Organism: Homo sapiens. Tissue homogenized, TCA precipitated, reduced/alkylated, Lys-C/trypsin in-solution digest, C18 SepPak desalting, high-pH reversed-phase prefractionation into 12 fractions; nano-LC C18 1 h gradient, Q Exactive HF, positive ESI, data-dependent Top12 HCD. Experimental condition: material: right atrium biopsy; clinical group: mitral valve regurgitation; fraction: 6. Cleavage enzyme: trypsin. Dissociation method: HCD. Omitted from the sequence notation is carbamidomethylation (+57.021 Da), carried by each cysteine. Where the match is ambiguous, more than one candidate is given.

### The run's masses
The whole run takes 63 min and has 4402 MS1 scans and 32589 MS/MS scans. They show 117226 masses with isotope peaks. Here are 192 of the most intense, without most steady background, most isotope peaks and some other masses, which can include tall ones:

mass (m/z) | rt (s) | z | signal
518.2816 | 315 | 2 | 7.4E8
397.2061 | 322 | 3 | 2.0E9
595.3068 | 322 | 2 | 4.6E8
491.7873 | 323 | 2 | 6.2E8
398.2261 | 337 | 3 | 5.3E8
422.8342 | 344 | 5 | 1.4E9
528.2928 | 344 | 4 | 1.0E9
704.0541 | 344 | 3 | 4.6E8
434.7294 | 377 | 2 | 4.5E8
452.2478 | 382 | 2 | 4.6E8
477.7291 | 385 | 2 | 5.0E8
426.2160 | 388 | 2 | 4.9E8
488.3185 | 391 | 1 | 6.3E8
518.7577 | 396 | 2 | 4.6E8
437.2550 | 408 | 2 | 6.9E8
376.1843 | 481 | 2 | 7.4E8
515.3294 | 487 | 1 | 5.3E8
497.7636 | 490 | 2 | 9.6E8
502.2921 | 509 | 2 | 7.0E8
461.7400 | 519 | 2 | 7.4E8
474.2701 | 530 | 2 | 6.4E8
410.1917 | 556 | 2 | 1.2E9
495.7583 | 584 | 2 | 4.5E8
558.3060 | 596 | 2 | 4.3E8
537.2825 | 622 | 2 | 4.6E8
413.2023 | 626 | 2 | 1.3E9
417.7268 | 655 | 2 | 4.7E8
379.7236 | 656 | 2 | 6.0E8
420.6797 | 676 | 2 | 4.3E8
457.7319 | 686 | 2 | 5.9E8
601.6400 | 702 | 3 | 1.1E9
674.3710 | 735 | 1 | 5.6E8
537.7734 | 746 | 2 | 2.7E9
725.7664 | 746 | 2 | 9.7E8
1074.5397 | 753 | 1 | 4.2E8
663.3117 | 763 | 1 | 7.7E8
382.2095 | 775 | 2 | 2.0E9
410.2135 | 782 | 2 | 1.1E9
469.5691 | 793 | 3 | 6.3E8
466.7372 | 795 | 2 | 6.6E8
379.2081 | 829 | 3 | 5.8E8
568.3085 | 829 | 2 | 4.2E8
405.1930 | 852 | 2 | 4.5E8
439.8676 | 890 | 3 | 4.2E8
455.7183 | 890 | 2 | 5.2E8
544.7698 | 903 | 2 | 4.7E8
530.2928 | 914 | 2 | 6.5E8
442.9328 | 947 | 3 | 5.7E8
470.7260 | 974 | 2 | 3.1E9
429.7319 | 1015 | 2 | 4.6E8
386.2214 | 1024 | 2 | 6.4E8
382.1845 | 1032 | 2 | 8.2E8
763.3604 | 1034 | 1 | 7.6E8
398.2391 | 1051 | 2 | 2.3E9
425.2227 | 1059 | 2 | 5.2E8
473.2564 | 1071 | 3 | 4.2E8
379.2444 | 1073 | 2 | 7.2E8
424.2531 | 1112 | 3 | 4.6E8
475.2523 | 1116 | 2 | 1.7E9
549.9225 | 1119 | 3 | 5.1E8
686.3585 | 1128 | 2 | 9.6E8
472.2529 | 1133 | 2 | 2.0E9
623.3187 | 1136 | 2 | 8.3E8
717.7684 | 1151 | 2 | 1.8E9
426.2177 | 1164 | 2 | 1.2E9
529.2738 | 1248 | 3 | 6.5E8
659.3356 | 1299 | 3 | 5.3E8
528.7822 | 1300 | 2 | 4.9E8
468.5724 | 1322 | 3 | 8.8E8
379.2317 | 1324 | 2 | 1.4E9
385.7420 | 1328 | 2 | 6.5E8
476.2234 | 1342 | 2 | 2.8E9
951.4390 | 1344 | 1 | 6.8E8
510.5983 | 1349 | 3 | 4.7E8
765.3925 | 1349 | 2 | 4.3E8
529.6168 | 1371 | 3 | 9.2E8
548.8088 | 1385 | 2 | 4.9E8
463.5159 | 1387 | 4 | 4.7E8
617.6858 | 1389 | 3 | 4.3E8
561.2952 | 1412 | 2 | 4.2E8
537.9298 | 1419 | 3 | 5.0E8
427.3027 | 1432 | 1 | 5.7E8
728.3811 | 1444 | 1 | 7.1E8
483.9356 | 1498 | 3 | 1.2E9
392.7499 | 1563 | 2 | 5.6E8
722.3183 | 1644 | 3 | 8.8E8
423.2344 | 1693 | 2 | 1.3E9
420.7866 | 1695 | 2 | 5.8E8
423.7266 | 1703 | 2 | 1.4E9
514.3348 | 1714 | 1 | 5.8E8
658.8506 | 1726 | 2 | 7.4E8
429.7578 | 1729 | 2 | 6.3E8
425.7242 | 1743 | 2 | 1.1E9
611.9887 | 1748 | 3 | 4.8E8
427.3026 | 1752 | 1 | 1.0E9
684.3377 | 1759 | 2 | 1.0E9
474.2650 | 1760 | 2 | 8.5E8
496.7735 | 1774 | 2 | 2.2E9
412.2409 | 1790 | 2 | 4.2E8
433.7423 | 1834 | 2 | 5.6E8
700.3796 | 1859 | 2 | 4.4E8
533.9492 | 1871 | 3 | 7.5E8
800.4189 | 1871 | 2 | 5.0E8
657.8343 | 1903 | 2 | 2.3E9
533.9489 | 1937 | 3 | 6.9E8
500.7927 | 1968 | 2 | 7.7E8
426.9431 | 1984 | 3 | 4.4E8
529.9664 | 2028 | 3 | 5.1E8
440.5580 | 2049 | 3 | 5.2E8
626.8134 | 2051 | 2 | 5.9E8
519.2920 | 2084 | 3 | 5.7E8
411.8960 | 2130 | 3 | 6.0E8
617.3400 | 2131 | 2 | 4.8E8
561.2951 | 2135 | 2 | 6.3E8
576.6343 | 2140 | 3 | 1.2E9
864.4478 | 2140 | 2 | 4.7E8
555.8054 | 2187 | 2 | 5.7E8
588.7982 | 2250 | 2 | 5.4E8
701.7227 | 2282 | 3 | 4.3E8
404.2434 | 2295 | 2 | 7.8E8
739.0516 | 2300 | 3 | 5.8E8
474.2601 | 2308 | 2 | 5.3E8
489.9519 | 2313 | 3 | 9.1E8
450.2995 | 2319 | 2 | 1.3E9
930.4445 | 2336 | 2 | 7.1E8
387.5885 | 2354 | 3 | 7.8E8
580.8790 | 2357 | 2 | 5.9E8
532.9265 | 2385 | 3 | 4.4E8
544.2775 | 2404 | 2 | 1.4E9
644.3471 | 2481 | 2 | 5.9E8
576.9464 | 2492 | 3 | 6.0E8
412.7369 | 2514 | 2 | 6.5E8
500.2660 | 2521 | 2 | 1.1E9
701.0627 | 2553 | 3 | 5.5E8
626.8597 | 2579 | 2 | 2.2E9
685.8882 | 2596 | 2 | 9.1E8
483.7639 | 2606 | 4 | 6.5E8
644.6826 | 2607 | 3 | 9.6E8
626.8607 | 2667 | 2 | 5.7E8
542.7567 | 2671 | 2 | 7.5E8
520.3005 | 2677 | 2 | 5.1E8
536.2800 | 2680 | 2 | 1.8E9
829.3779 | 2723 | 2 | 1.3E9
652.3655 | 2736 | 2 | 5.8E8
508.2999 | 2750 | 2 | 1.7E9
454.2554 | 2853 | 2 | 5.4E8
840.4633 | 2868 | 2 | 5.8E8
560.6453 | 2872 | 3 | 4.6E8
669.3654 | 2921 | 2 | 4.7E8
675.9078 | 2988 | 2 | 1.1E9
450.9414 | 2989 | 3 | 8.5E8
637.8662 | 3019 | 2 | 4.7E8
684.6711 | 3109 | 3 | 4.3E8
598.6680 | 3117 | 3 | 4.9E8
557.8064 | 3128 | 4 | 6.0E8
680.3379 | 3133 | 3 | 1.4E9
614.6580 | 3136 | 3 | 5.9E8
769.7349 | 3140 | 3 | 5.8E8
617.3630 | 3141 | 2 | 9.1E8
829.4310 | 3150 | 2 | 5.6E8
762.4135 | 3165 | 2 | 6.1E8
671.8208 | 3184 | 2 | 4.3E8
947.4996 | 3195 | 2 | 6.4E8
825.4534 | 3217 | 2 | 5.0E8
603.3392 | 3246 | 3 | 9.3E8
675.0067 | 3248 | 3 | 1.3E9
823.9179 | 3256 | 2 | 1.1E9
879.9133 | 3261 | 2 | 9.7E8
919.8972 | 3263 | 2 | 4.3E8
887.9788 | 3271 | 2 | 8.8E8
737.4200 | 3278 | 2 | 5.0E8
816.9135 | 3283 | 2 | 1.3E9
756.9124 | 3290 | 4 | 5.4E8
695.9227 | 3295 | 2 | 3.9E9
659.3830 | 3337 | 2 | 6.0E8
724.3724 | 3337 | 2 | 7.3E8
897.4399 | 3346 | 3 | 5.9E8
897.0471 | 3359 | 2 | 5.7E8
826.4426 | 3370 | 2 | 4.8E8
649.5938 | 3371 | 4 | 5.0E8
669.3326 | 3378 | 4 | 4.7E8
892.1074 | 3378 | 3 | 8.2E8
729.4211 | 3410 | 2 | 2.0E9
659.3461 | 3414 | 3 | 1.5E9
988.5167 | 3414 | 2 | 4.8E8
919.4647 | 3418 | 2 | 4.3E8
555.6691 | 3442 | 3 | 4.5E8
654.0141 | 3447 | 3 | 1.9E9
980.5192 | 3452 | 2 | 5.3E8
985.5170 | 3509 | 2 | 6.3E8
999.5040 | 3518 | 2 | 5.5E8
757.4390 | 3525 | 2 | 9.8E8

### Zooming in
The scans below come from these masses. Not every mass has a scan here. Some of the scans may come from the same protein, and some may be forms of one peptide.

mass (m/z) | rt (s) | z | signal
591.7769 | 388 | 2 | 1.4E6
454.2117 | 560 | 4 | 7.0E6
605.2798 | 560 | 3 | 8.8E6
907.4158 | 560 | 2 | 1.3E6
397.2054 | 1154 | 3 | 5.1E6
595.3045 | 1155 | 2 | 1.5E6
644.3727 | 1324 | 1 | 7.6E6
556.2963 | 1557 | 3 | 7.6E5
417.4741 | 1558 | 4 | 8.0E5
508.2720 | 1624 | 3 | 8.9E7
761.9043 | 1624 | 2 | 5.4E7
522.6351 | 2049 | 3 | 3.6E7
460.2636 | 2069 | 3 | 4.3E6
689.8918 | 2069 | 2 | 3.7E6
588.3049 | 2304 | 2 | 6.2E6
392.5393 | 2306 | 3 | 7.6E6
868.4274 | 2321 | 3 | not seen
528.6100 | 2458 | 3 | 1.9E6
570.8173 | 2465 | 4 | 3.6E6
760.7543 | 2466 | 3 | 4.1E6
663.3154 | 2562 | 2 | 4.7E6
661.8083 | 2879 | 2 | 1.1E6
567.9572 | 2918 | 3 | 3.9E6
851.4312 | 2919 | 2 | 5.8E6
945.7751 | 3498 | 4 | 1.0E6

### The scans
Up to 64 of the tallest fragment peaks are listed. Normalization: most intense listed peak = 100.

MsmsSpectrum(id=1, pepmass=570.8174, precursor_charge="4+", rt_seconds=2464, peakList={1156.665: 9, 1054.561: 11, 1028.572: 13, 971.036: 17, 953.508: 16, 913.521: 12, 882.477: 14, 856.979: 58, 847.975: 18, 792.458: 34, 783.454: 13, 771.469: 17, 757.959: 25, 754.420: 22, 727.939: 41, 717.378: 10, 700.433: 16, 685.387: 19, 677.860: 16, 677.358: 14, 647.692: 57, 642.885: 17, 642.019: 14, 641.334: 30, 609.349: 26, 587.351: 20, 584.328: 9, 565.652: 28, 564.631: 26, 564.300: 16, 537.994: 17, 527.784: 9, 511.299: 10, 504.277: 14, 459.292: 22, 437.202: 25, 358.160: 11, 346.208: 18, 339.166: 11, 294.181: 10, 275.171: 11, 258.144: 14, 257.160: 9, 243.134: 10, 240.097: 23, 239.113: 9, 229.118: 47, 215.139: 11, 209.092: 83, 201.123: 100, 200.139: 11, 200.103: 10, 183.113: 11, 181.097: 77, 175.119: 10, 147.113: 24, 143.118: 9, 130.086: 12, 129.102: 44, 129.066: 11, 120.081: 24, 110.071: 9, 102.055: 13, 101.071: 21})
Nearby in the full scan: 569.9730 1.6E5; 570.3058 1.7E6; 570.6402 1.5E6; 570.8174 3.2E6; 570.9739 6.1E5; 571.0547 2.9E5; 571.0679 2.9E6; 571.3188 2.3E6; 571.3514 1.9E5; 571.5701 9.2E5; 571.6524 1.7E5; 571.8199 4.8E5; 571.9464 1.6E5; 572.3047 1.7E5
Assigned peaks: 147.11 [y1 +K] | 275.17 [y2 +Q] | 346.21 [y3 +A] | 459.29 [y4 +L] | 587.35 [y5 +Q] | 294.18 [y5++] | 700.43 [y6 +L] | 771.47 [y7 +A] | 1028.57 [y9 +EQ] | 1156.67 [y10 +K] | 642.89 [y11++ +K] | 727.94 [y13++ +GI] | 792.46 [y14++ +E] | 856.98 [y15++ +E] | 913.52 [y16++ +I] | 609.35 [y16+++] | 971.04 [y17++ +D] | 647.69 [y17+++] | 685.39 [y18+++ +I] | 129.10 [y1-H2O] | 130.09 [y1-NH3] | 257.16 [y2-H2O] | 258.14 [y2-NH3] | 783.45 [y14-H2O++] | 847.98 [y15-H2O++] | 209.09 [b2-H2O] | 437.20 [b4-H2O] | 102.06 [a1] | 200.10 [int QA] | 201.12 [int ID-CO] | 215.14 [int IE-CO] | 229.12 [int ID] | 243.13 [int IE] | 358.16 [int DIE] | 101.07 [Q immonium]
Putative IDs:
1. EPIDIEEGIKKEQALQLAQK (very high, 99%)
Source protein: Succinate--CoA ligase [ADP-forming] subunit beta, mitochondrial (SUCLA2, Q9P2R7)
Further peaks fit a co-eluting peptide: QQVADLTAQLHELSR/3 at m/z 570.30, with 175.12 [y1] | 504.28 [y4] | 641.33 [y5] | 754.42 [y6] | 882.48 [y7] | 953.51 [y8] | 1054.56 [y9]

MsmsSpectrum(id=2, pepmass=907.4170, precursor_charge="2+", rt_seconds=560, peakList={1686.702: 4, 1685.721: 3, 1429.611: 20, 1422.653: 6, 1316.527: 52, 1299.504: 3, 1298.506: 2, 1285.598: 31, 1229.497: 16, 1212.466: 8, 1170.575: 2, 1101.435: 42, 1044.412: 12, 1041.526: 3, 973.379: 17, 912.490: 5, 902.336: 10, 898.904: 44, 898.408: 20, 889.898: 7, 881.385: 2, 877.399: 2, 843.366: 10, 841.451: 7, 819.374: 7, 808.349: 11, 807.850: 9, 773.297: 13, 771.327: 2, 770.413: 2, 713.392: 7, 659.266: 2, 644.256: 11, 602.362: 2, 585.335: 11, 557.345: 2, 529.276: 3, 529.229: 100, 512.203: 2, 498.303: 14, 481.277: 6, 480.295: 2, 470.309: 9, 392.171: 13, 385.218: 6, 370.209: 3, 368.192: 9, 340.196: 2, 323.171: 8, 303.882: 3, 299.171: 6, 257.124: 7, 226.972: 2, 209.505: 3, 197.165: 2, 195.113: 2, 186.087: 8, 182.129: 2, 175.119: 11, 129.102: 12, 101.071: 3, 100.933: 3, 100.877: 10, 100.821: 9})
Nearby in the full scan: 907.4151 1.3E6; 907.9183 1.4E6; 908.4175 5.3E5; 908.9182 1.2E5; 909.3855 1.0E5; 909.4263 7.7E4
Assigned peaks: 175.12 [y1 +R] | 392.17 [y3 +GC] | 529.23 [y4 +H] | 644.26 [y5 +D] | 773.30 [y6 +E] | 902.34 [y7 +E] | 973.38 [y8 +A] | 1044.41 [y9 +A] | 1101.44 [y10 +G] | 1229.50 [y11 +Q] | 1316.53 [y12 +S] | 1429.61 [y13 +L] | 807.85 [y15++ +GQ] | 1685.72 [y16 +A] | 843.37 [y16++] | 385.22 [b4] | 498.30 [b5 +L] | 585.34 [b6 +S] | 713.39 [b7 +Q] | 770.41 [b8 +G] | 841.45 [b9 +A] | 912.49 [b10 +A] | 1041.53 [b11 +E] | 1170.58 [b12 +E] | 1285.60 [b13 +D] | 1422.65 [b14 +H] | 512.20 [y4-NH3] | 1212.47 [y11-NH3] | 1298.51 [y12-H2O] | 1299.50 [y12-NH3] | 182.13 [b2-H2O] | 368.19 [b4-NH3] | 480.30 [b5-H2O] | 481.28 [b5-NH3] | 470.31 [a5] | 898.41 [p-H2O++] | 898.90 [p-NH3++] | 186.09 [int GQ] | 257.12 [int AGQ] | 299.17 [int GQL] | 370.21 [int AGQL] | 101.07 [Q immonium] | 808.35 [y15++ M+1]
Putative IDs:
1. KAGQLSQGAAEEDHGCR (very high, 99%)
Source protein: C-type mannose receptor 2 (MRC2, Q9UBG0)

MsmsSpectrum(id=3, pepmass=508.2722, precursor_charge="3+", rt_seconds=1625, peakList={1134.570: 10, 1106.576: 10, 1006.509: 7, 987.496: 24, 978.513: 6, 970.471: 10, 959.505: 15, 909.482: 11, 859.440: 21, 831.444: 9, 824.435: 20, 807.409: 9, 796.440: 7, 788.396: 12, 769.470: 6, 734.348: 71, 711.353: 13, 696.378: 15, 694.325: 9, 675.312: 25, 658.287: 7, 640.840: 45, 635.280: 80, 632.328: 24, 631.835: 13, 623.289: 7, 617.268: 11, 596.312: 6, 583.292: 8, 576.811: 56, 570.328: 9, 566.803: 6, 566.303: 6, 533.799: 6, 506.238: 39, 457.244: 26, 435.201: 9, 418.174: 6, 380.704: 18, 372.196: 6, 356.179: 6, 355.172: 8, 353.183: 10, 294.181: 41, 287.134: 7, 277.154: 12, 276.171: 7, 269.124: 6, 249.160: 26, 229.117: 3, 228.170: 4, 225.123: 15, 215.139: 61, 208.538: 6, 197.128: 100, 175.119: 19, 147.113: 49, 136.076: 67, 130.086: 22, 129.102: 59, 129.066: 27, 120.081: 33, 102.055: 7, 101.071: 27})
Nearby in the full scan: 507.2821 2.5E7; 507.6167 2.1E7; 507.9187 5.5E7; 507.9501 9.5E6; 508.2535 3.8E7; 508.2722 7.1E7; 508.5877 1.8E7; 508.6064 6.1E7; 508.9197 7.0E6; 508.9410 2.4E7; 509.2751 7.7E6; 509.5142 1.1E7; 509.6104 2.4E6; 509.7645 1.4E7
Assigned peaks: 147.11 [y1 +K] | 294.18 [y2 +F] | 457.24 [y3 +Y] | 570.33 [y4 +L] | 909.48 [y8] | 576.81 [y10++ +SR] | 640.84 [y11++ +Q] | 129.10 [y1-H2O] | 130.09 [y1-NH3] | 276.17 [y2-H2O] | 277.15 [y2-NH3] | 631.84 [y11-H2O++] | 632.33 [y11-NH3++] | 225.12 [b2-H2O] | 353.18 [b3-H2O] | 596.31 [b5-H2O] | 102.06 [a1] | 215.14 [a2] | 269.12 [int PGN] | 372.20 [int QSR] | 101.07 [Q immonium] | 120.08 [F immonium] | 136.08 [Y immonium]
Putative IDs:
1. EIQSRPGNALYFK (very high, 99%)
Source protein: Delta-sarcoglycan (SGCD, Q92629)
Further peaks fit a co-eluting peptide: VKEGM[Oxidation]NIVEAMER/3 at m/z 507.92, with 175.12 [y1] | 228.17 [b2] | 435.20 [y3] | 506.24 [y4] | 635.28 [y5] | 675.31 [b6] | 734.35 [y6] | 788.40 [b7]

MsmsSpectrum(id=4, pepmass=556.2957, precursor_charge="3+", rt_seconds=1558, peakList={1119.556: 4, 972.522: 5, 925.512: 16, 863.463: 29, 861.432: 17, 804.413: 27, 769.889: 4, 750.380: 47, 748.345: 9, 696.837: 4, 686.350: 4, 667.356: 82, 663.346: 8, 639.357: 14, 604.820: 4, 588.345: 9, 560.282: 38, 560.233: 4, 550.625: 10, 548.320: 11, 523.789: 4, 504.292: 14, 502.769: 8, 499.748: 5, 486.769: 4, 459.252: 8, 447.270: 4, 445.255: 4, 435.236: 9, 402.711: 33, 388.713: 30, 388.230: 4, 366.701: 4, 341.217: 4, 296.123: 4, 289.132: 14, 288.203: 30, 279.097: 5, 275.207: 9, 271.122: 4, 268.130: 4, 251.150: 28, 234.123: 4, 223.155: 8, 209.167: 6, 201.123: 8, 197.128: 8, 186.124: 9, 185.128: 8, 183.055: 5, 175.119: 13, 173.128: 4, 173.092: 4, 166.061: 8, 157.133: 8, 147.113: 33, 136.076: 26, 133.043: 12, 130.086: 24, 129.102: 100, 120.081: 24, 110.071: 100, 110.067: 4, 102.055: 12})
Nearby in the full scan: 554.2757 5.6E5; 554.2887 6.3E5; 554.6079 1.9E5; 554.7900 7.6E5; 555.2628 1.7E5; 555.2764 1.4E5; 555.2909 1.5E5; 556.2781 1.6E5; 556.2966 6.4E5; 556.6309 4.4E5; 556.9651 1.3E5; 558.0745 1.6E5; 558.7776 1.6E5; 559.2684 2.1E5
Assigned peaks: 147.11 [y1 +K] | 275.21 [y2 +K] | 435.24 [y3 +C] | 548.32 [y4 +L] | 663.35 [y5 +D] | 750.38 [y6 +S] | 863.46 [y7 +L] | 504.29 [b4] | 667.36 [b5 +Y] | 804.41 [b6 +H] | 402.71 [b6++] | 459.25 [b7++ +L] | 502.77 [b8++ +S] | 1119.56 [b9 +D] | 560.28 [b9++] | 696.84 [b11++ +LC] | 129.10 [y1-H2O] | 130.09 [y1-NH3] | 639.36 [a5] | 550.63 [p-NH3+++] | 173.13 [int LS-CO] | 201.12 [int LS] | 223.16 [int HL-CO] | 251.15 [int HL] | 289.13 [int CK] | 110.07 [H immonium] | 120.08 [F immonium] | 133.04 [C(cam) immonium] | 136.08 [Y immonium]
Putative IDs:
1. TRFVYHLSDLCKK (very high, 99%)
Source protein: Immunoglobulin J chain (JCHAIN, P01591)

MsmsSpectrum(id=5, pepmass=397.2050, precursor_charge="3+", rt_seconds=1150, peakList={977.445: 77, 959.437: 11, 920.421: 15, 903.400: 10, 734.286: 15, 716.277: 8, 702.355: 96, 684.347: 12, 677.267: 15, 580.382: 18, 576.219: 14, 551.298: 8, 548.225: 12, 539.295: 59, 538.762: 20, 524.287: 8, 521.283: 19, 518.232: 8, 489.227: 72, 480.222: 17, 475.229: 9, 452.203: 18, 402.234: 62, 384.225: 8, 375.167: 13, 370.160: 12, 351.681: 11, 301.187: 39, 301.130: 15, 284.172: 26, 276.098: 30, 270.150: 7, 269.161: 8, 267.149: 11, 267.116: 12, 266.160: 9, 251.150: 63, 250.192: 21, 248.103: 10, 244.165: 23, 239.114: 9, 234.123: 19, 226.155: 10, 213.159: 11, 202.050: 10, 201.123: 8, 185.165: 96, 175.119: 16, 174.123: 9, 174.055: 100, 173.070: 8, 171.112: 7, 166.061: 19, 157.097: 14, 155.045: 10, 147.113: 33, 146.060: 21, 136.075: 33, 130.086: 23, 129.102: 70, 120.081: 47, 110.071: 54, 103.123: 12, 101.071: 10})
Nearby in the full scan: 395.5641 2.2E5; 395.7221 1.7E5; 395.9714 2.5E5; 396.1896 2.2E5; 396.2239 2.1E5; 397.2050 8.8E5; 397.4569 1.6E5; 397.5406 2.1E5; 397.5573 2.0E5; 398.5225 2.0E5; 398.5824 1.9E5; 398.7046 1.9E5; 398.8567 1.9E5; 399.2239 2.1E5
Assigned peaks: 147.11 [y1 +K] | 244.17 [y2 +P] | 301.19 [y3 +G] | 402.23 [y4 +T] | 539.30 [y5 +H] | 270.15 [y5++] | 702.36 [y6 +Y] | 351.68 [y6++] | 920.42 [y7 +W[Dioxidation]] | 977.45 [y8 +G] | 489.23 [y8++] | 538.76 [y9++ +V] | 213.16 [b2 +IV] | 129.10 [y1-H2O] | 130.09 [y1-NH3] | 226.16 [y2-H2O] | 384.23 [y4-H2O] | 521.28 [y5-H2O] | 684.35 [y6-H2O] | 903.40 [y7-NH3] | 452.20 [y7-NH3++] | 959.44 [y8-H2O] | 480.22 [y8-H2O++] | 185.17 [a2] | 157.10 [int VG] | 239.11 [int HT] | 248.10 [int GW[Dioxidation]-CO] | 276.10 [int GW[Dioxidation]] | 301.13 [int YH] | 375.17 [int VGW[Dioxidation]] | 576.22 [int GW[Dioxidation]YH] | 110.07 [H immonium] | 136.08 [Y immonium]
Putative IDs:
1. IVGW[Dioxidation]YHTGPK (high, 90%)
Source protein: 26S proteasome non-ATPase regulatory subunit 7 (PSMD7, P51665)

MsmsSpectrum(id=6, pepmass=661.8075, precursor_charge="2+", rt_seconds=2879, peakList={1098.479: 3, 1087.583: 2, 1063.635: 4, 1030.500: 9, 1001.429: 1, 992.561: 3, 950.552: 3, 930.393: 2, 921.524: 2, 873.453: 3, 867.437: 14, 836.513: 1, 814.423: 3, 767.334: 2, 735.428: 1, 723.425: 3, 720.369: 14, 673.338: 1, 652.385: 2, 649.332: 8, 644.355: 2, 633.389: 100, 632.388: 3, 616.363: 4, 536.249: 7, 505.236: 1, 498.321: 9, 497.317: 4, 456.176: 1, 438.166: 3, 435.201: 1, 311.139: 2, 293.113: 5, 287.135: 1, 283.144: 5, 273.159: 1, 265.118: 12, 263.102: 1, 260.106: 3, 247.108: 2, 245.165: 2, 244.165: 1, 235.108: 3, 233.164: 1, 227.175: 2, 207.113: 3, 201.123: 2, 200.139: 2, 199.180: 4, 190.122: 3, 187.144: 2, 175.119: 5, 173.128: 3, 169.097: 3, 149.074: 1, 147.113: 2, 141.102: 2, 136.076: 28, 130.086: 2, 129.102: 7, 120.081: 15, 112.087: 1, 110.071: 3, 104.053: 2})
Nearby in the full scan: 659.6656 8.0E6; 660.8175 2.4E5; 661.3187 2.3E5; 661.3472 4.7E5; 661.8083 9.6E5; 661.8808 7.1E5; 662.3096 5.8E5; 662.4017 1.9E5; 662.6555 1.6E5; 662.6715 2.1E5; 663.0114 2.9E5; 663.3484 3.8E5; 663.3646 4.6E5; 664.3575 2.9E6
Assigned peaks: 175.12 [y1 +R] | 435.20 [y3 +ME] | 536.25 [y4 +T] | 649.33 [y5 +I] | 720.37 [y6 +A] | 867.44 [y7 +F] | 1030.50 [y8 +Y] | 293.11 [b2 +EY] | 456.18 [b3 +Y] | 287.14 [y2-NH3] | 438.17 [b3-H2O] | 265.12 [a2] | 104.05 [M immonium] | 112.09 [R-NH3 immonium] | 120.08 [F immonium] | 136.08 [Y immonium]
Putative IDs:
1. EYYFAITMER (very high, 99%)
Source protein: Succinate--CoA ligase [ADP-forming] subunit beta, mitochondrial (SUCLA2, Q9P2R7)

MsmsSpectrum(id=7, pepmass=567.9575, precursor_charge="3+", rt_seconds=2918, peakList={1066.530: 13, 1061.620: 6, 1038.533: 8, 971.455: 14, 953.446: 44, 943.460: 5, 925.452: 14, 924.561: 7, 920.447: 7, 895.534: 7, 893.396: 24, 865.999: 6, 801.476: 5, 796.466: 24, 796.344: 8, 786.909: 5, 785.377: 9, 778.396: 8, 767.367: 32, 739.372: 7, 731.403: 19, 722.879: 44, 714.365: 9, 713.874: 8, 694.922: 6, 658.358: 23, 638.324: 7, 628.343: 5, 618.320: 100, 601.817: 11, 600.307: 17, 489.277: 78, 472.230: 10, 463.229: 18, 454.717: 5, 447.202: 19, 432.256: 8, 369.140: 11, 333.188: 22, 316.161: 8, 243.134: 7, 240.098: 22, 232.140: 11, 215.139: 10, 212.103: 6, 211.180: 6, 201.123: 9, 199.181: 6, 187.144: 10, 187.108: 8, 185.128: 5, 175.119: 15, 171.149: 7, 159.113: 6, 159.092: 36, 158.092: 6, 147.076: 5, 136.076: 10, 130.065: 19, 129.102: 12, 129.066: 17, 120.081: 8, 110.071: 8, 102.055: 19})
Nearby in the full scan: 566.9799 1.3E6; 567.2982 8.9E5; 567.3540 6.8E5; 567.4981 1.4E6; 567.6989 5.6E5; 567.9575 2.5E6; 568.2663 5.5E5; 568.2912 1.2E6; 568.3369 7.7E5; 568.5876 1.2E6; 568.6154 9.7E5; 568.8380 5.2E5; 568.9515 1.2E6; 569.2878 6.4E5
Assigned peaks: 175.12 [y1 +R] | 232.14 [y2 +G] | 333.19 [y3 +T] | 432.26 [y4 +V] | 489.28 [y5 +G] | 618.32 [y6 +E] | 731.40 [y7 +I] | 601.82 [y10++ +REW] | 658.36 [y11++ +L] | 722.88 [y12++ +E] | 786.91 [y13++ +Q] | 785.38 [b6] | 971.46 [b7 +W] | 158.09 [y1-NH3] | 316.16 [y3-NH3] | 600.31 [y6-H2O] | 713.87 [y12-H2O++] | 778.40 [y13-NH3++] | 240.10 [b2-H2O] | 369.14 [b3-H2O] | 638.32 [b5-H2O] | 767.37 [b6-H2O] | 953.45 [b7-H2O] | 1066.53 [b8-H2O] | 102.06 [a1] | 943.46 [a7] | 201.12 [int VT] | 215.14 [int EL-CO] | 243.13 [int EL] | 472.23 [int REW] | 159.09 [W immonium]
Putative IDs:
1. EQELREWIEGVTGR (very high, 99%)
Source protein: Calponin-1 (CNN1, P51911)

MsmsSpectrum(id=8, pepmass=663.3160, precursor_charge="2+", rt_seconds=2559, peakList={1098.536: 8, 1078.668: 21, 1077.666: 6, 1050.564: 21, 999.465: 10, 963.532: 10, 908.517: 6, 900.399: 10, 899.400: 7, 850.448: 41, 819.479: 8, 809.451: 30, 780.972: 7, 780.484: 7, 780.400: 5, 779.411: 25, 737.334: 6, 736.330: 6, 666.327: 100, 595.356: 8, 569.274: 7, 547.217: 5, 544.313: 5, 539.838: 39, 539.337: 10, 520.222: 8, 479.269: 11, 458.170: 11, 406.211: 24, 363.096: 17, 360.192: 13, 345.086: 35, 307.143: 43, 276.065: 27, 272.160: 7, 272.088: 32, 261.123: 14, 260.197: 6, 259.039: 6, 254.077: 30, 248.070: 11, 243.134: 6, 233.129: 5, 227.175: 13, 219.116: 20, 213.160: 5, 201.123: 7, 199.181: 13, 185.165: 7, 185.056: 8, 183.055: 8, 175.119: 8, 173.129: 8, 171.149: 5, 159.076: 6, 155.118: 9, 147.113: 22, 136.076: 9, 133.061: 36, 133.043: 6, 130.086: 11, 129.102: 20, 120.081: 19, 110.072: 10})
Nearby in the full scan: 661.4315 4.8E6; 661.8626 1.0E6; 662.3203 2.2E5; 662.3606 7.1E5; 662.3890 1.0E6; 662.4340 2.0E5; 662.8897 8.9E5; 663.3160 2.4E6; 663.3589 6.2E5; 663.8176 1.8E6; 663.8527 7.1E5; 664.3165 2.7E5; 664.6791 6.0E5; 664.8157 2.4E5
Assigned peaks: 147.11 [y1 +K] | 307.14 [y2 +C] | 406.21 [y3 +V] | 569.27 [y4 +Y] | 666.33 [y5 +P] | 779.41 [y6 +L] | 850.45 [y7 +A] | 963.53 [y8 +I] | 1050.56 [y9 +S] | 276.07 [b2 +DC] | 363.10 [b3 +S] | 547.22 [b5 +IA] | 129.10 [y1-H2O] | 130.09 [y1-NH3] | 345.09 [b3-H2O] | 458.17 [b4-H2O] | 248.07 [a2] | 173.13 [int SI-CO] | 201.12 [int SI] | 233.13 [int PY-CO] | 261.12 [int PY] | 272.16 [int SIA] | 360.19 [int PYV] | 520.22 [int PYVC] | 133.04 [C(cam) immonium] | 136.08 [Y immonium]
Putative IDs:
1. DCSIALPYVCK (very high, 99%)
Source protein: C-type mannose receptor 2 (MRC2, Q9UBG0)

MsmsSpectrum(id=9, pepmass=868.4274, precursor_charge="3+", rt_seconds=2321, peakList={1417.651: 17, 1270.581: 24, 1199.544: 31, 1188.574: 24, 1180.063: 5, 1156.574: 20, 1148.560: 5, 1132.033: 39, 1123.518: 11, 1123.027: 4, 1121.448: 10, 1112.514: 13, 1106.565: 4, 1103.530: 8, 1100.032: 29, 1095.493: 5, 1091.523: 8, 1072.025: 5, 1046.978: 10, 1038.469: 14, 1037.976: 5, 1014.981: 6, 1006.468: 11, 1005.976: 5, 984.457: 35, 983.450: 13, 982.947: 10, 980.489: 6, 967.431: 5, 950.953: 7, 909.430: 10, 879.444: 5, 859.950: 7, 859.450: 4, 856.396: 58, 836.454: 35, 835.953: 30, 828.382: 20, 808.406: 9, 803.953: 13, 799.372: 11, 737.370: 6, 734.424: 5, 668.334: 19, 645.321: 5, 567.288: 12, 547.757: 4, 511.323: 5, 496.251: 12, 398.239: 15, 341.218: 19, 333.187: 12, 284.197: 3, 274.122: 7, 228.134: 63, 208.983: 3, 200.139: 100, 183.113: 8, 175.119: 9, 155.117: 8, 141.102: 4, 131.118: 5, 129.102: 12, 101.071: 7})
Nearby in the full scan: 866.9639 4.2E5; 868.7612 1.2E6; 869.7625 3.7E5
Assigned peaks: 175.12 [y1 +R] | 333.19 [y3 +GT] | 496.25 [y4 +Y] | 567.29 [y5 +A] | 668.33 [y6 +T] | 799.37 [y7 +M] | 856.40 [y8 +G] | 984.46 [y9 +Q] | 1112.51 [y10 +Q] | 1199.54 [y11 +S] | 1270.58 [y12 +A] | 1417.65 [y13 +F] | 909.43 [y17++] | 982.95 [y18++ +M[Oxidation]] | 1046.98 [y19++ +Q] | 1103.53 [y20++ +L] | 1132.03 [y21++ +G] | 1188.57 [y22++ +I] | 228.13 [b2 +NI] | 341.22 [b3 +I] | 398.24 [b4 +G] | 511.32 [b5 +L] | 967.43 [y9-NH3] | 1095.49 [y10-NH3] | 547.76 [y10-H2O++] | 950.95 [y18-CH4SO++] | 1014.98 [y19-CH4SO++] | 1037.98 [y19-H2O++] | 1038.47 [y19-NH3++] | 1100.03 [y21-CH4SO++] | 1123.03 [y21-H2O++] | 1123.52 [y21-NH3++] | 1156.57 [y22-CH4SO++] | 1180.06 [y22-NH3++] | 200.14 [a2] | 284.20 [int IIG] | 101.07 [Q immonium] | 983.45 [y18++ M+1]
Putative IDs:
1. NIIGLQM[Oxidation]GTNKFASQQGMTAYGTR (very high, 99%)
Source protein: Calponin-1 (CNN1, P51911)

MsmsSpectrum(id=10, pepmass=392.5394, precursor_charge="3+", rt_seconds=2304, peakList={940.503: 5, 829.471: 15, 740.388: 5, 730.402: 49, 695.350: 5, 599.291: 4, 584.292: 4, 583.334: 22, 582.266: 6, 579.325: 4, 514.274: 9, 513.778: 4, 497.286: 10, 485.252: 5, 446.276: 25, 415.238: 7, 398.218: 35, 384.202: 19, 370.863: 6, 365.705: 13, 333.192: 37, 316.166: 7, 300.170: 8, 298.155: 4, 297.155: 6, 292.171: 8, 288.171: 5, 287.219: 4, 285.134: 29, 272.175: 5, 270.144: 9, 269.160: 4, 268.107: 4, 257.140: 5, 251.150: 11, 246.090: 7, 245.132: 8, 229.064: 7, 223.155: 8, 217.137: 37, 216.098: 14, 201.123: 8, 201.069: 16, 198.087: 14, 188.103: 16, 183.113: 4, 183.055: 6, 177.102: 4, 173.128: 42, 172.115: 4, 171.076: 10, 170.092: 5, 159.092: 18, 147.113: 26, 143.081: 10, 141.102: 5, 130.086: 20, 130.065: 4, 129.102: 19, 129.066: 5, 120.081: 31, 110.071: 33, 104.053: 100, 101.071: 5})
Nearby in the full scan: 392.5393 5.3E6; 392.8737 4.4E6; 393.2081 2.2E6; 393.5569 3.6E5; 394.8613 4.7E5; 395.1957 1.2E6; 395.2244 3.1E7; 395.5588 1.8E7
Assigned peaks: 147.11 [y1 +K] | 333.19 [y2 +W] | 446.28 [y3 +I] | 583.33 [y4 +H] | 292.17 [y4++] | 730.40 [y5 +F] | 365.71 [y5++] | 829.47 [y6 +V] | 415.24 [y6++] | 246.09 [b2 +MN] | 129.10 [y1-H2O] | 130.09 [y1-NH3] | 316.17 [y2-NH3] | 513.78 [y8-H2O++] | 514.27 [y8-NH3++] | 229.06 [b2-NH3] | 173.13 [int TV-CO] | 183.11 [int TV-H2O] | 188.10 [int NT-CO] | 198.09 [int NT-H2O] | 201.12 [int TV] | 216.10 [int NT] | 223.16 [int HI-CO] | 251.15 [int HI] | 257.14 [int FH-CO] | 272.18 [int IW-CO] | 285.13 [int FH] | 300.17 [int IW] | 384.20 [int VFH] | 398.22 [int FHI] | 485.25 [int TVFH] | 497.29 [int VFHI] | 104.05 [M immonium] | 110.07 [H immonium] | 120.08 [F immonium] | 159.09 [W immonium]
Putative IDs:
1. MNTVFHIWK (very high, 99%)
Source protein: Protein NipSnap homolog 3A (NIPSNAP3A, Q9UFN0)

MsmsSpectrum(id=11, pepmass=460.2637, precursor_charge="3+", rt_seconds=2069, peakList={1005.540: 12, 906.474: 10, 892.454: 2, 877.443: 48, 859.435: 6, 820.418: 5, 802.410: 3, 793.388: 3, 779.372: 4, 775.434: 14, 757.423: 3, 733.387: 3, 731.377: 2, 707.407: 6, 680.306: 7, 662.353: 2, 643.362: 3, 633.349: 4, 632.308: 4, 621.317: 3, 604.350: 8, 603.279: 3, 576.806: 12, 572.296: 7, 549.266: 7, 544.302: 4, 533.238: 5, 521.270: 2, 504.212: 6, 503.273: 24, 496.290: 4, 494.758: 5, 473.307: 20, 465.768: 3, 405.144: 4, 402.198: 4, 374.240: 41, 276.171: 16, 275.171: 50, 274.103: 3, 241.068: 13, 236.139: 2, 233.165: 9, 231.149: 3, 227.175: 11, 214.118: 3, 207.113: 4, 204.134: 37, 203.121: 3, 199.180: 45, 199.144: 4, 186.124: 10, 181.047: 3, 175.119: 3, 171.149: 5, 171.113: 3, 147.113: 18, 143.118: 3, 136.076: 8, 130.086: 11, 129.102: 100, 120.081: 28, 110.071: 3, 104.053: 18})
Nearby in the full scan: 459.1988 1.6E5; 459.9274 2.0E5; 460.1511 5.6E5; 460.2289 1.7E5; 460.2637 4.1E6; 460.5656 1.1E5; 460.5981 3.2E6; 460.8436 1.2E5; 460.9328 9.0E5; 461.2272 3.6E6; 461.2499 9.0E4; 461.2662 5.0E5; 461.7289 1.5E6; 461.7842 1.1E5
Assigned peaks: 147.11 [y1 +K] | 204.13 [y2 +G] | 275.17 [y3 +A] | 473.31 [y5 +VV] | 604.35 [y6 +M] | 733.39 [y7 +E] | 820.42 [y8 +S] | 877.44 [y9 +G] | 576.81 [y11++ +FK] | 633.35 [y12++ +L] | 227.18 [b2 +LL] | 374.24 [b3 +F] | 775.43 [b7] | 906.47 [b8 +M] | 1005.54 [b9 +V] | 503.27 [b9++] | 129.10 [y1-H2O] | 130.09 [y1-NH3] | 186.12 [y2-H2O] | 802.41 [y8-H2O] | 402.20 [y8-NH3++] | 859.44 [y9-H2O] | 757.42 [b7-H2O] | 494.76 [b9-NH3++] | 199.18 [a2] | 143.12 [int VA-CO] | 171.11 [int VA] | 171.15 [int VV-CO] | 199.14 [int VV] | 274.10 [int GSE] | 276.17 [int FK] | 405.14 [int GSEM] | 104.05 [M immonium] | 120.08 [F immonium]
Putative IDs:
1. LLFKGSEMVVAGK (very high, 99%)
Source protein: Inter-alpha-trypsin inhibitor heavy chain H4 (ITIH4, Q14624)

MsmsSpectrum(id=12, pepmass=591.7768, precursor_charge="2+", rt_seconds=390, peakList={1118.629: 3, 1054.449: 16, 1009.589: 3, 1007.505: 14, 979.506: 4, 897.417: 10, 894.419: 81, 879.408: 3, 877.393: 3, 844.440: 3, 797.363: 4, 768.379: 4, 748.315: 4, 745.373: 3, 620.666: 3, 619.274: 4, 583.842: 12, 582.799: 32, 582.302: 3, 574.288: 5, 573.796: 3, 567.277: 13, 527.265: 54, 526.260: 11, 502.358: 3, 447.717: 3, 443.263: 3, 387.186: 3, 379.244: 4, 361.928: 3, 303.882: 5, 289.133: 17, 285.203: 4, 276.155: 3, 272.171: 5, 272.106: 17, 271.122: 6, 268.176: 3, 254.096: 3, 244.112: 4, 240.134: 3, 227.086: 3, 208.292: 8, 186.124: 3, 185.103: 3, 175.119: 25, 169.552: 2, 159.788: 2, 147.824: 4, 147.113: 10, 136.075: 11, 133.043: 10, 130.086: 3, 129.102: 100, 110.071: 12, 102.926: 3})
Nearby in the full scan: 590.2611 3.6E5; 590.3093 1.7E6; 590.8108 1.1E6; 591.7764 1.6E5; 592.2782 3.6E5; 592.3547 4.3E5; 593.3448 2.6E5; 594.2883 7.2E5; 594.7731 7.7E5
Assigned peaks: 147.11 [y1 +K] | 276.16 [y2 +E] | 567.28 [y4 +YQ] | 797.36 [y6 +TE] | 894.42 [y7 +P] | 447.72 [y7++] | 1054.45 [y8 +C] | 289.13 [b2 +KC] | 129.10 [y1-H2O] | 130.09 [y1-NH3] | 387.19 [y3-NH3] | 877.39 [y7-NH3] | 271.12 [b2-H2O] | 272.11 [b2-NH3] | 619.27 [int PTEYQ] | 748.32 [int PTEYQE] | 133.04 [C(cam) immonium] | 136.08 [Y immonium]
Putative IDs:
1. KCPTEYQEK (very high, 99%)
Source protein: G-protein coupled receptor-associated protein LMBRD2 (LMBRD2, Q68DH5)

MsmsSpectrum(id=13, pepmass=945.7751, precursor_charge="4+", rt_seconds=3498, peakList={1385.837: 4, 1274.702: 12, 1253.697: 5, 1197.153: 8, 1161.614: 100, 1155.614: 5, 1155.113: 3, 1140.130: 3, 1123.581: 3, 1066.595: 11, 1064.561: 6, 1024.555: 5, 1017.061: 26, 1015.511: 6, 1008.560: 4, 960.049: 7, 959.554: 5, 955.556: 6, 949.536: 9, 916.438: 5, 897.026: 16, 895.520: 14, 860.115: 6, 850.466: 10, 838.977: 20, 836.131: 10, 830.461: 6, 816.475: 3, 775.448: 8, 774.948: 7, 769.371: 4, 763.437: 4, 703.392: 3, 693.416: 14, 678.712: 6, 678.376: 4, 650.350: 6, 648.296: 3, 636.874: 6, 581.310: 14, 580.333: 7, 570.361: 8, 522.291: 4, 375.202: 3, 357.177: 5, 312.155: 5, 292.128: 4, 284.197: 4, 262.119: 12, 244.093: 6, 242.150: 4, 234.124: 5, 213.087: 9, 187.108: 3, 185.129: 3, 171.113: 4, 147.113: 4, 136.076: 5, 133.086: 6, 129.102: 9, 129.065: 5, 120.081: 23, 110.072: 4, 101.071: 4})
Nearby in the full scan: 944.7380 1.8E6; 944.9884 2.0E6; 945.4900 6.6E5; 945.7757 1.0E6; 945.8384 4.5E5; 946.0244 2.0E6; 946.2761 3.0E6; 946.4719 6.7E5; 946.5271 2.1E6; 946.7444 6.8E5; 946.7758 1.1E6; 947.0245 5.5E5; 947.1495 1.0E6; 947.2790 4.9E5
Assigned peaks: 147.11 [y1 +K] | 522.29 [y4 +EFV] | 650.35 [y5 +Q] | 763.44 [y6 +L] | 850.47 [y7 +S] | 949.54 [y8 +V] | 1064.56 [y9 +D] | 1161.61 [y10 +P] | 581.31 [y10++] | 1274.70 [y11 +L] | 171.11 [b2 +VA] | 570.36 [b6] | 580.33 [b11++] | 636.87 [b12++ +I] | 1385.84 [b13 +I] | 693.42 [b13++] | 774.95 [b14++ +Y] | 838.98 [b15++ +Q] | 895.52 [b16++ +L] | 959.55 [b17++ +Q] | 1017.06 [b18++ +D] | 678.38 [b18+++] | 1066.60 [b19++ +V] | 1140.13 [b20++ +F] | 1197.15 [b21++ +N] | 1253.70 [b22++ +L] | 836.13 [b22+++] | 129.10 [y1-H2O] | 830.46 [b15-NH3++] | 187.11 [int VS] | 213.09 [int PD] | 234.12 [int FN-CO] | 242.15 [int QI] | 244.09 [int QD] | 262.12 [int FN] | 292.13 [int YQ] | 312.16 [int PDV] | 357.18 [int LQD] | 375.20 [int FNL] | 703.39 [int PINHQI] | 101.07 [Q immonium] | 110.07 [H immonium] | 120.08 [F immonium] | 136.08 [Y immonium] | 678.71 [b18+++ M+1] | 775.45 [b14++ M+1] | 960.05 [b17++ M+1]
Putative IDs:
1. VATGKLPINHQIIYQLQDVFNLLPDVSLQEFVK (very high, 99%)
Source protein: 26S proteasome non-ATPase regulatory subunit 7 (PSMD7, P51665)

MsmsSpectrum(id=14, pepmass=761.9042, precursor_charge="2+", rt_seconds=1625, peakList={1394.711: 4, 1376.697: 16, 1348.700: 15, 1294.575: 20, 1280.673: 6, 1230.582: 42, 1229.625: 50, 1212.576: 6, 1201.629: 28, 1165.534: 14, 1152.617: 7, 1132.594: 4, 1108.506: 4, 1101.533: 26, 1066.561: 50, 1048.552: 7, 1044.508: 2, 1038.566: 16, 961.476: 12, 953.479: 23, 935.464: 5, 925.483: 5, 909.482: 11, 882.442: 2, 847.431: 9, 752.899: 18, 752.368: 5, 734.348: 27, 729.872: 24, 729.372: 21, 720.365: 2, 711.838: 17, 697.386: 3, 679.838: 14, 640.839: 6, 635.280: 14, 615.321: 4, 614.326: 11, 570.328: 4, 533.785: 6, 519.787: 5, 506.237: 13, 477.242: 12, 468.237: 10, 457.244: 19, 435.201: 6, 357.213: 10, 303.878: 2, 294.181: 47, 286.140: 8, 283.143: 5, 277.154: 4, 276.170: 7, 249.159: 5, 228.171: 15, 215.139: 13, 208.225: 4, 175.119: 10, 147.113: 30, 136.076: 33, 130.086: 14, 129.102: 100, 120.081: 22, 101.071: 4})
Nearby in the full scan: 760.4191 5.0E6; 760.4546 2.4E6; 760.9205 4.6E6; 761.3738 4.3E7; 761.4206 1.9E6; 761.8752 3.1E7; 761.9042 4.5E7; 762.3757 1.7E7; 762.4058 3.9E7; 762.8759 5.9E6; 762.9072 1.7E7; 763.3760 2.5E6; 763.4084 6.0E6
Same neutral mass as scan 3, in a different charge state and at about the same time. Shared peaks include scan 3's y1, y2, y3, y4, y8 and y11++.
Assigned peaks: 147.11 [y1 +K] | 294.18 [y2 +F] | 457.24 [y3 +Y] | 570.33 [y4 +L] | 909.48 [y8] | 1152.62 [y10 +SR] | 1280.67 [y11 +Q] | 640.84 [y11++] | 697.39 [y12++ +I] | 614.33 [b5] | 882.44 [b8 +PGN] | 953.48 [b9 +A] | 477.24 [b9++] | 1066.56 [b10 +L] | 533.79 [b10++] | 1229.63 [b11 +Y] | 615.32 [b11++] | 1376.70 [b12 +F] | 129.10 [y1-H2O] | 130.09 [y1-NH3] | 276.17 [y2-H2O] | 277.15 [y2-NH3] | 935.46 [b9-H2O] | 468.24 [b9-H2O++] | 1048.55 [b10-H2O] | 679.84 [b12-H2O++] | 215.14 [a2] | 925.48 [a9] | 1038.57 [a10] | 1201.63 [a11] | 1348.70 [a12] | 752.90 [p-H2O++] | 101.07 [Q immonium] | 120.08 [F immonium] | 136.08 [Y immonium]
Putative IDs:
1. EIQSRPGNALYFK (very high, 99%)
Source protein: Delta-sarcoglycan (SGCD, Q92629)

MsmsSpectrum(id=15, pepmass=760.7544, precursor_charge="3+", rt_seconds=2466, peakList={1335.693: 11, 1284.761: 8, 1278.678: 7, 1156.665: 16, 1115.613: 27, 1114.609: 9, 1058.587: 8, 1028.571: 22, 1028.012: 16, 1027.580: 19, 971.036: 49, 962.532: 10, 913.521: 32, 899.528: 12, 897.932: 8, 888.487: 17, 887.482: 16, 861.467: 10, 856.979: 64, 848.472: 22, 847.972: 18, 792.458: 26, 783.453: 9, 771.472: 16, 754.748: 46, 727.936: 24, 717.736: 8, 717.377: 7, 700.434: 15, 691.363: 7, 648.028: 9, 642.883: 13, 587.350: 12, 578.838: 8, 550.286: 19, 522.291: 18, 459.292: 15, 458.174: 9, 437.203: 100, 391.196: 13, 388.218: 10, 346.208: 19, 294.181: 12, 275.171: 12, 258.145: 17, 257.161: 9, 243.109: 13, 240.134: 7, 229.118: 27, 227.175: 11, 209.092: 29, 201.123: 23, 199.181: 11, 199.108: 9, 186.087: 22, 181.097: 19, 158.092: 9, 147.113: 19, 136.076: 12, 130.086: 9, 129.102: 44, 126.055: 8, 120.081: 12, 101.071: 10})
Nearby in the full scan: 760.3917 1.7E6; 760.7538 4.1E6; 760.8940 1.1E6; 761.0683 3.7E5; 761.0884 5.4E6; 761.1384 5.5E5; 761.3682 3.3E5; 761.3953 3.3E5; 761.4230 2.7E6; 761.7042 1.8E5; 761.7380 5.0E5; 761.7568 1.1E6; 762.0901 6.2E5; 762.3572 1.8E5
Same neutral mass as scan 1, at another charge and at about the same time. Shared peaks include scan 1's y9, y10, y11++, y13++, y14++, y15++, y16++ and y17++.
Assigned peaks: 147.11 [y1 +K] | 275.17 [y2 +Q] | 346.21 [y3 +A] | 459.29 [y4 +L] | 587.35 [y5 +Q] | 294.18 [y5++] | 700.43 [y6 +L] | 771.47 [y7 +A] | 899.53 [y8 +Q] | 1028.57 [y9 +E] | 1156.67 [y10 +K] | 578.84 [y10++] | 1284.76 [y11 +K] | 642.88 [y11++] | 727.94 [y13++ +GI] | 792.46 [y14++ +E] | 856.98 [y15++ +E] | 913.52 [y16++ +I] | 971.04 [y17++ +D] | 1027.58 [y18++ +I] | 717.74 [y19+++ +P] | 691.36 [b12++] | 129.10 [y1-H2O] | 130.09 [y1-NH3] | 257.16 [y2-H2O] | 258.15 [y2-NH3] | 783.45 [y14-H2O++] | 847.97 [y15-H2O++] | 848.47 [y15-NH3++] | 209.09 [b2-H2O] | 437.20 [b4-H2O] | 550.29 [b5-H2O] | 199.11 [a2] | 754.75 [p-H2O+++] | 201.12 [int ID-CO] | 229.12 [int ID] | 101.07 [Q immonium]
Putative IDs:
1. EPIDIEEGIKKEQALQLAQK (very high, 99%)
Source protein: Succinate--CoA ligase [ADP-forming] subunit beta, mitochondrial (SUCLA2, Q9P2R7)
Further peaks fit a co-eluting peptide: NAGYGGLGLSIEGPSK/2 at m/z 760.39, with 186.09 [b2] | 243.11 [b3] | 388.22 [y4] | 717.38 [y7] | 887.48 [y9] | 1114.61 [y12]

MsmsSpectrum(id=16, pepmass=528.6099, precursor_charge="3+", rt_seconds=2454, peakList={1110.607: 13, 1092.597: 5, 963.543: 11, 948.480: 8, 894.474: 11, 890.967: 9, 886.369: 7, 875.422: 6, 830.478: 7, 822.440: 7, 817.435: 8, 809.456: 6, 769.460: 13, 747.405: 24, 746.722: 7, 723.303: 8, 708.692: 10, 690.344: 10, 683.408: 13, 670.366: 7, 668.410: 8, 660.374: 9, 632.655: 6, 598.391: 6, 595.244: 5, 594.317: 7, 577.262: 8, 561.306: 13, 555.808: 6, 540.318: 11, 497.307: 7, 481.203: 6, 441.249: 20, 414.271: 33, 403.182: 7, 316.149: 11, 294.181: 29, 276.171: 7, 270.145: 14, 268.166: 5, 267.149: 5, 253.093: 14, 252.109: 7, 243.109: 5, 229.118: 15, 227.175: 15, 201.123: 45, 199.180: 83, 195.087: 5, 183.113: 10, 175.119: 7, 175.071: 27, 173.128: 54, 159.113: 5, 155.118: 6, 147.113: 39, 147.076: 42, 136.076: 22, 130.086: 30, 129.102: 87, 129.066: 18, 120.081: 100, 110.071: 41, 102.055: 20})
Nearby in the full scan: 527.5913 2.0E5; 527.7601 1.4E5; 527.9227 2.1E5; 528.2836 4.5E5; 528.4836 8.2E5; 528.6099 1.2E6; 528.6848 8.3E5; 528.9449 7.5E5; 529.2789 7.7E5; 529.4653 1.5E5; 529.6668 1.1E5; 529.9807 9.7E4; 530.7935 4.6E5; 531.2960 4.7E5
Assigned peaks: 147.11 [y1 +K] | 159.11 [y3++ +GL] | 414.27 [y4 +P] | 561.31 [y5 +M[Oxidation]] | 660.37 [y6 +V] | 747.41 [y7 +S] | 894.47 [y8 +F] | 577.26 [b4] | 690.34 [b5 +L] | 129.10 [y1-H2O] | 130.09 [y1-NH3] | 497.31 [y5-CH4SO] | 683.41 [y7-CH4SO] | 830.48 [y8-CH4SO] | 268.17 [int PGL] | 102.06 [E immonium] | 120.08 [F immonium]
Putative IDs:
1. W[Dioxidation]KETLFSVM[Oxidation]PGLK (high, 85%)
Source protein: Inter-alpha-trypsin inhibitor heavy chain H4 (ITIH4, Q14624)

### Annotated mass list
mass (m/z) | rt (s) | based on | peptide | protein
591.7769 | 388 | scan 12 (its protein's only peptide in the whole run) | KCPTEYQEK | LMBRD2 (rests on one peptide)
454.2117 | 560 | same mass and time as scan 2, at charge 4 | KAGQLSQGAAEEDHGCR | MRC2
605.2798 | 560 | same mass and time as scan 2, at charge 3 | KAGQLSQGAAEEDHGCR | MRC2
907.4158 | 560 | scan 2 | KAGQLSQGAAEEDHGCR | MRC2
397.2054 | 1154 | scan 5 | IVGW[Dioxidation]YHTGPK | PSMD7
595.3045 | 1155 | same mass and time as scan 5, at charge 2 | IVGW[Dioxidation]YHTGPK | PSMD7
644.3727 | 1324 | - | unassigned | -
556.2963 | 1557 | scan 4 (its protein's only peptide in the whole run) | TRFVYHLSDLCKK | JCHAIN (rests on one peptide)
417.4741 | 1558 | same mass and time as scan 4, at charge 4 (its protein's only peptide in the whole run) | TRFVYHLSDLCKK | JCHAIN (rests on one peptide)
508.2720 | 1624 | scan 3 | EIQSRPGNALYFK | SGCD
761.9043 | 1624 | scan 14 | EIQSRPGNALYFK | SGCD
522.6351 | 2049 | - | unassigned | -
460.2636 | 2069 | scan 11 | LLFKGSEMVVAGK | ITIH4
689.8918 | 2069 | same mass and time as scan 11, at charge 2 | LLFKGSEMVVAGK | ITIH4
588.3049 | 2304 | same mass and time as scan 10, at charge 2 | MNTVFHIWK | NIPSNAP3A
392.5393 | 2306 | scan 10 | MNTVFHIWK | NIPSNAP3A
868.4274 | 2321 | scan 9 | NIIGLQM[Oxidation]GTNKFASQQGMTAYGTR | CNN1
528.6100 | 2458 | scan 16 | W[Dioxidation]KETLFSVM[Oxidation]PGLK | ITIH4
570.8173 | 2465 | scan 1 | EPIDIEEGIKKEQALQLAQK | SUCLA2
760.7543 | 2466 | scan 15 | EPIDIEEGIKKEQALQLAQK | SUCLA2
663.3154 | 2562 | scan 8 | DCSIALPYVCK | MRC2
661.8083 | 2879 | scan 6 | EYYFAITMER | SUCLA2
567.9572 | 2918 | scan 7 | EQELREWIEGVTGR | CNN1
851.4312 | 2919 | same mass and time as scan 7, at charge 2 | EQELREWIEGVTGR | CNN1
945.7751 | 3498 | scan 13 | VATGKLPINHQIIYQLQDVFNLLPDVSLQEFVK | PSMD7

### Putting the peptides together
- Scans 1, 6 and 15: 2 peptides of Succinate--CoA ligase [ADP-forming] subunit beta, mitochondrial (SUCLA2, Q9P2R7). These scans cover residues 166-175 and 206-225 of its 463 residues.
- Scans 2 and 8: 2 peptides of C-type mannose receptor 2 (MRC2, Q9UBG0). These scans cover residues 350-360 and 506-522 of its 1479 residues.
- Scans 5 and 13: 2 peptides of 26S proteasome non-ATPase regulatory subunit 7 (PSMD7, P51665). These scans cover residues 91-100 and 215-247 of its 324 residues.
- Scans 7 and 9: 2 peptides of Calponin-1 (CNN1, P51911). These scans cover residues 31-44 and 162-185 of its 297 residues.
- Scans 11 and 16: 2 peptides of Inter-alpha-trypsin inhibitor heavy chain H4 (ITIH4, Q14624). These scans cover residues 484-496 and 814-826 of its 930 residues.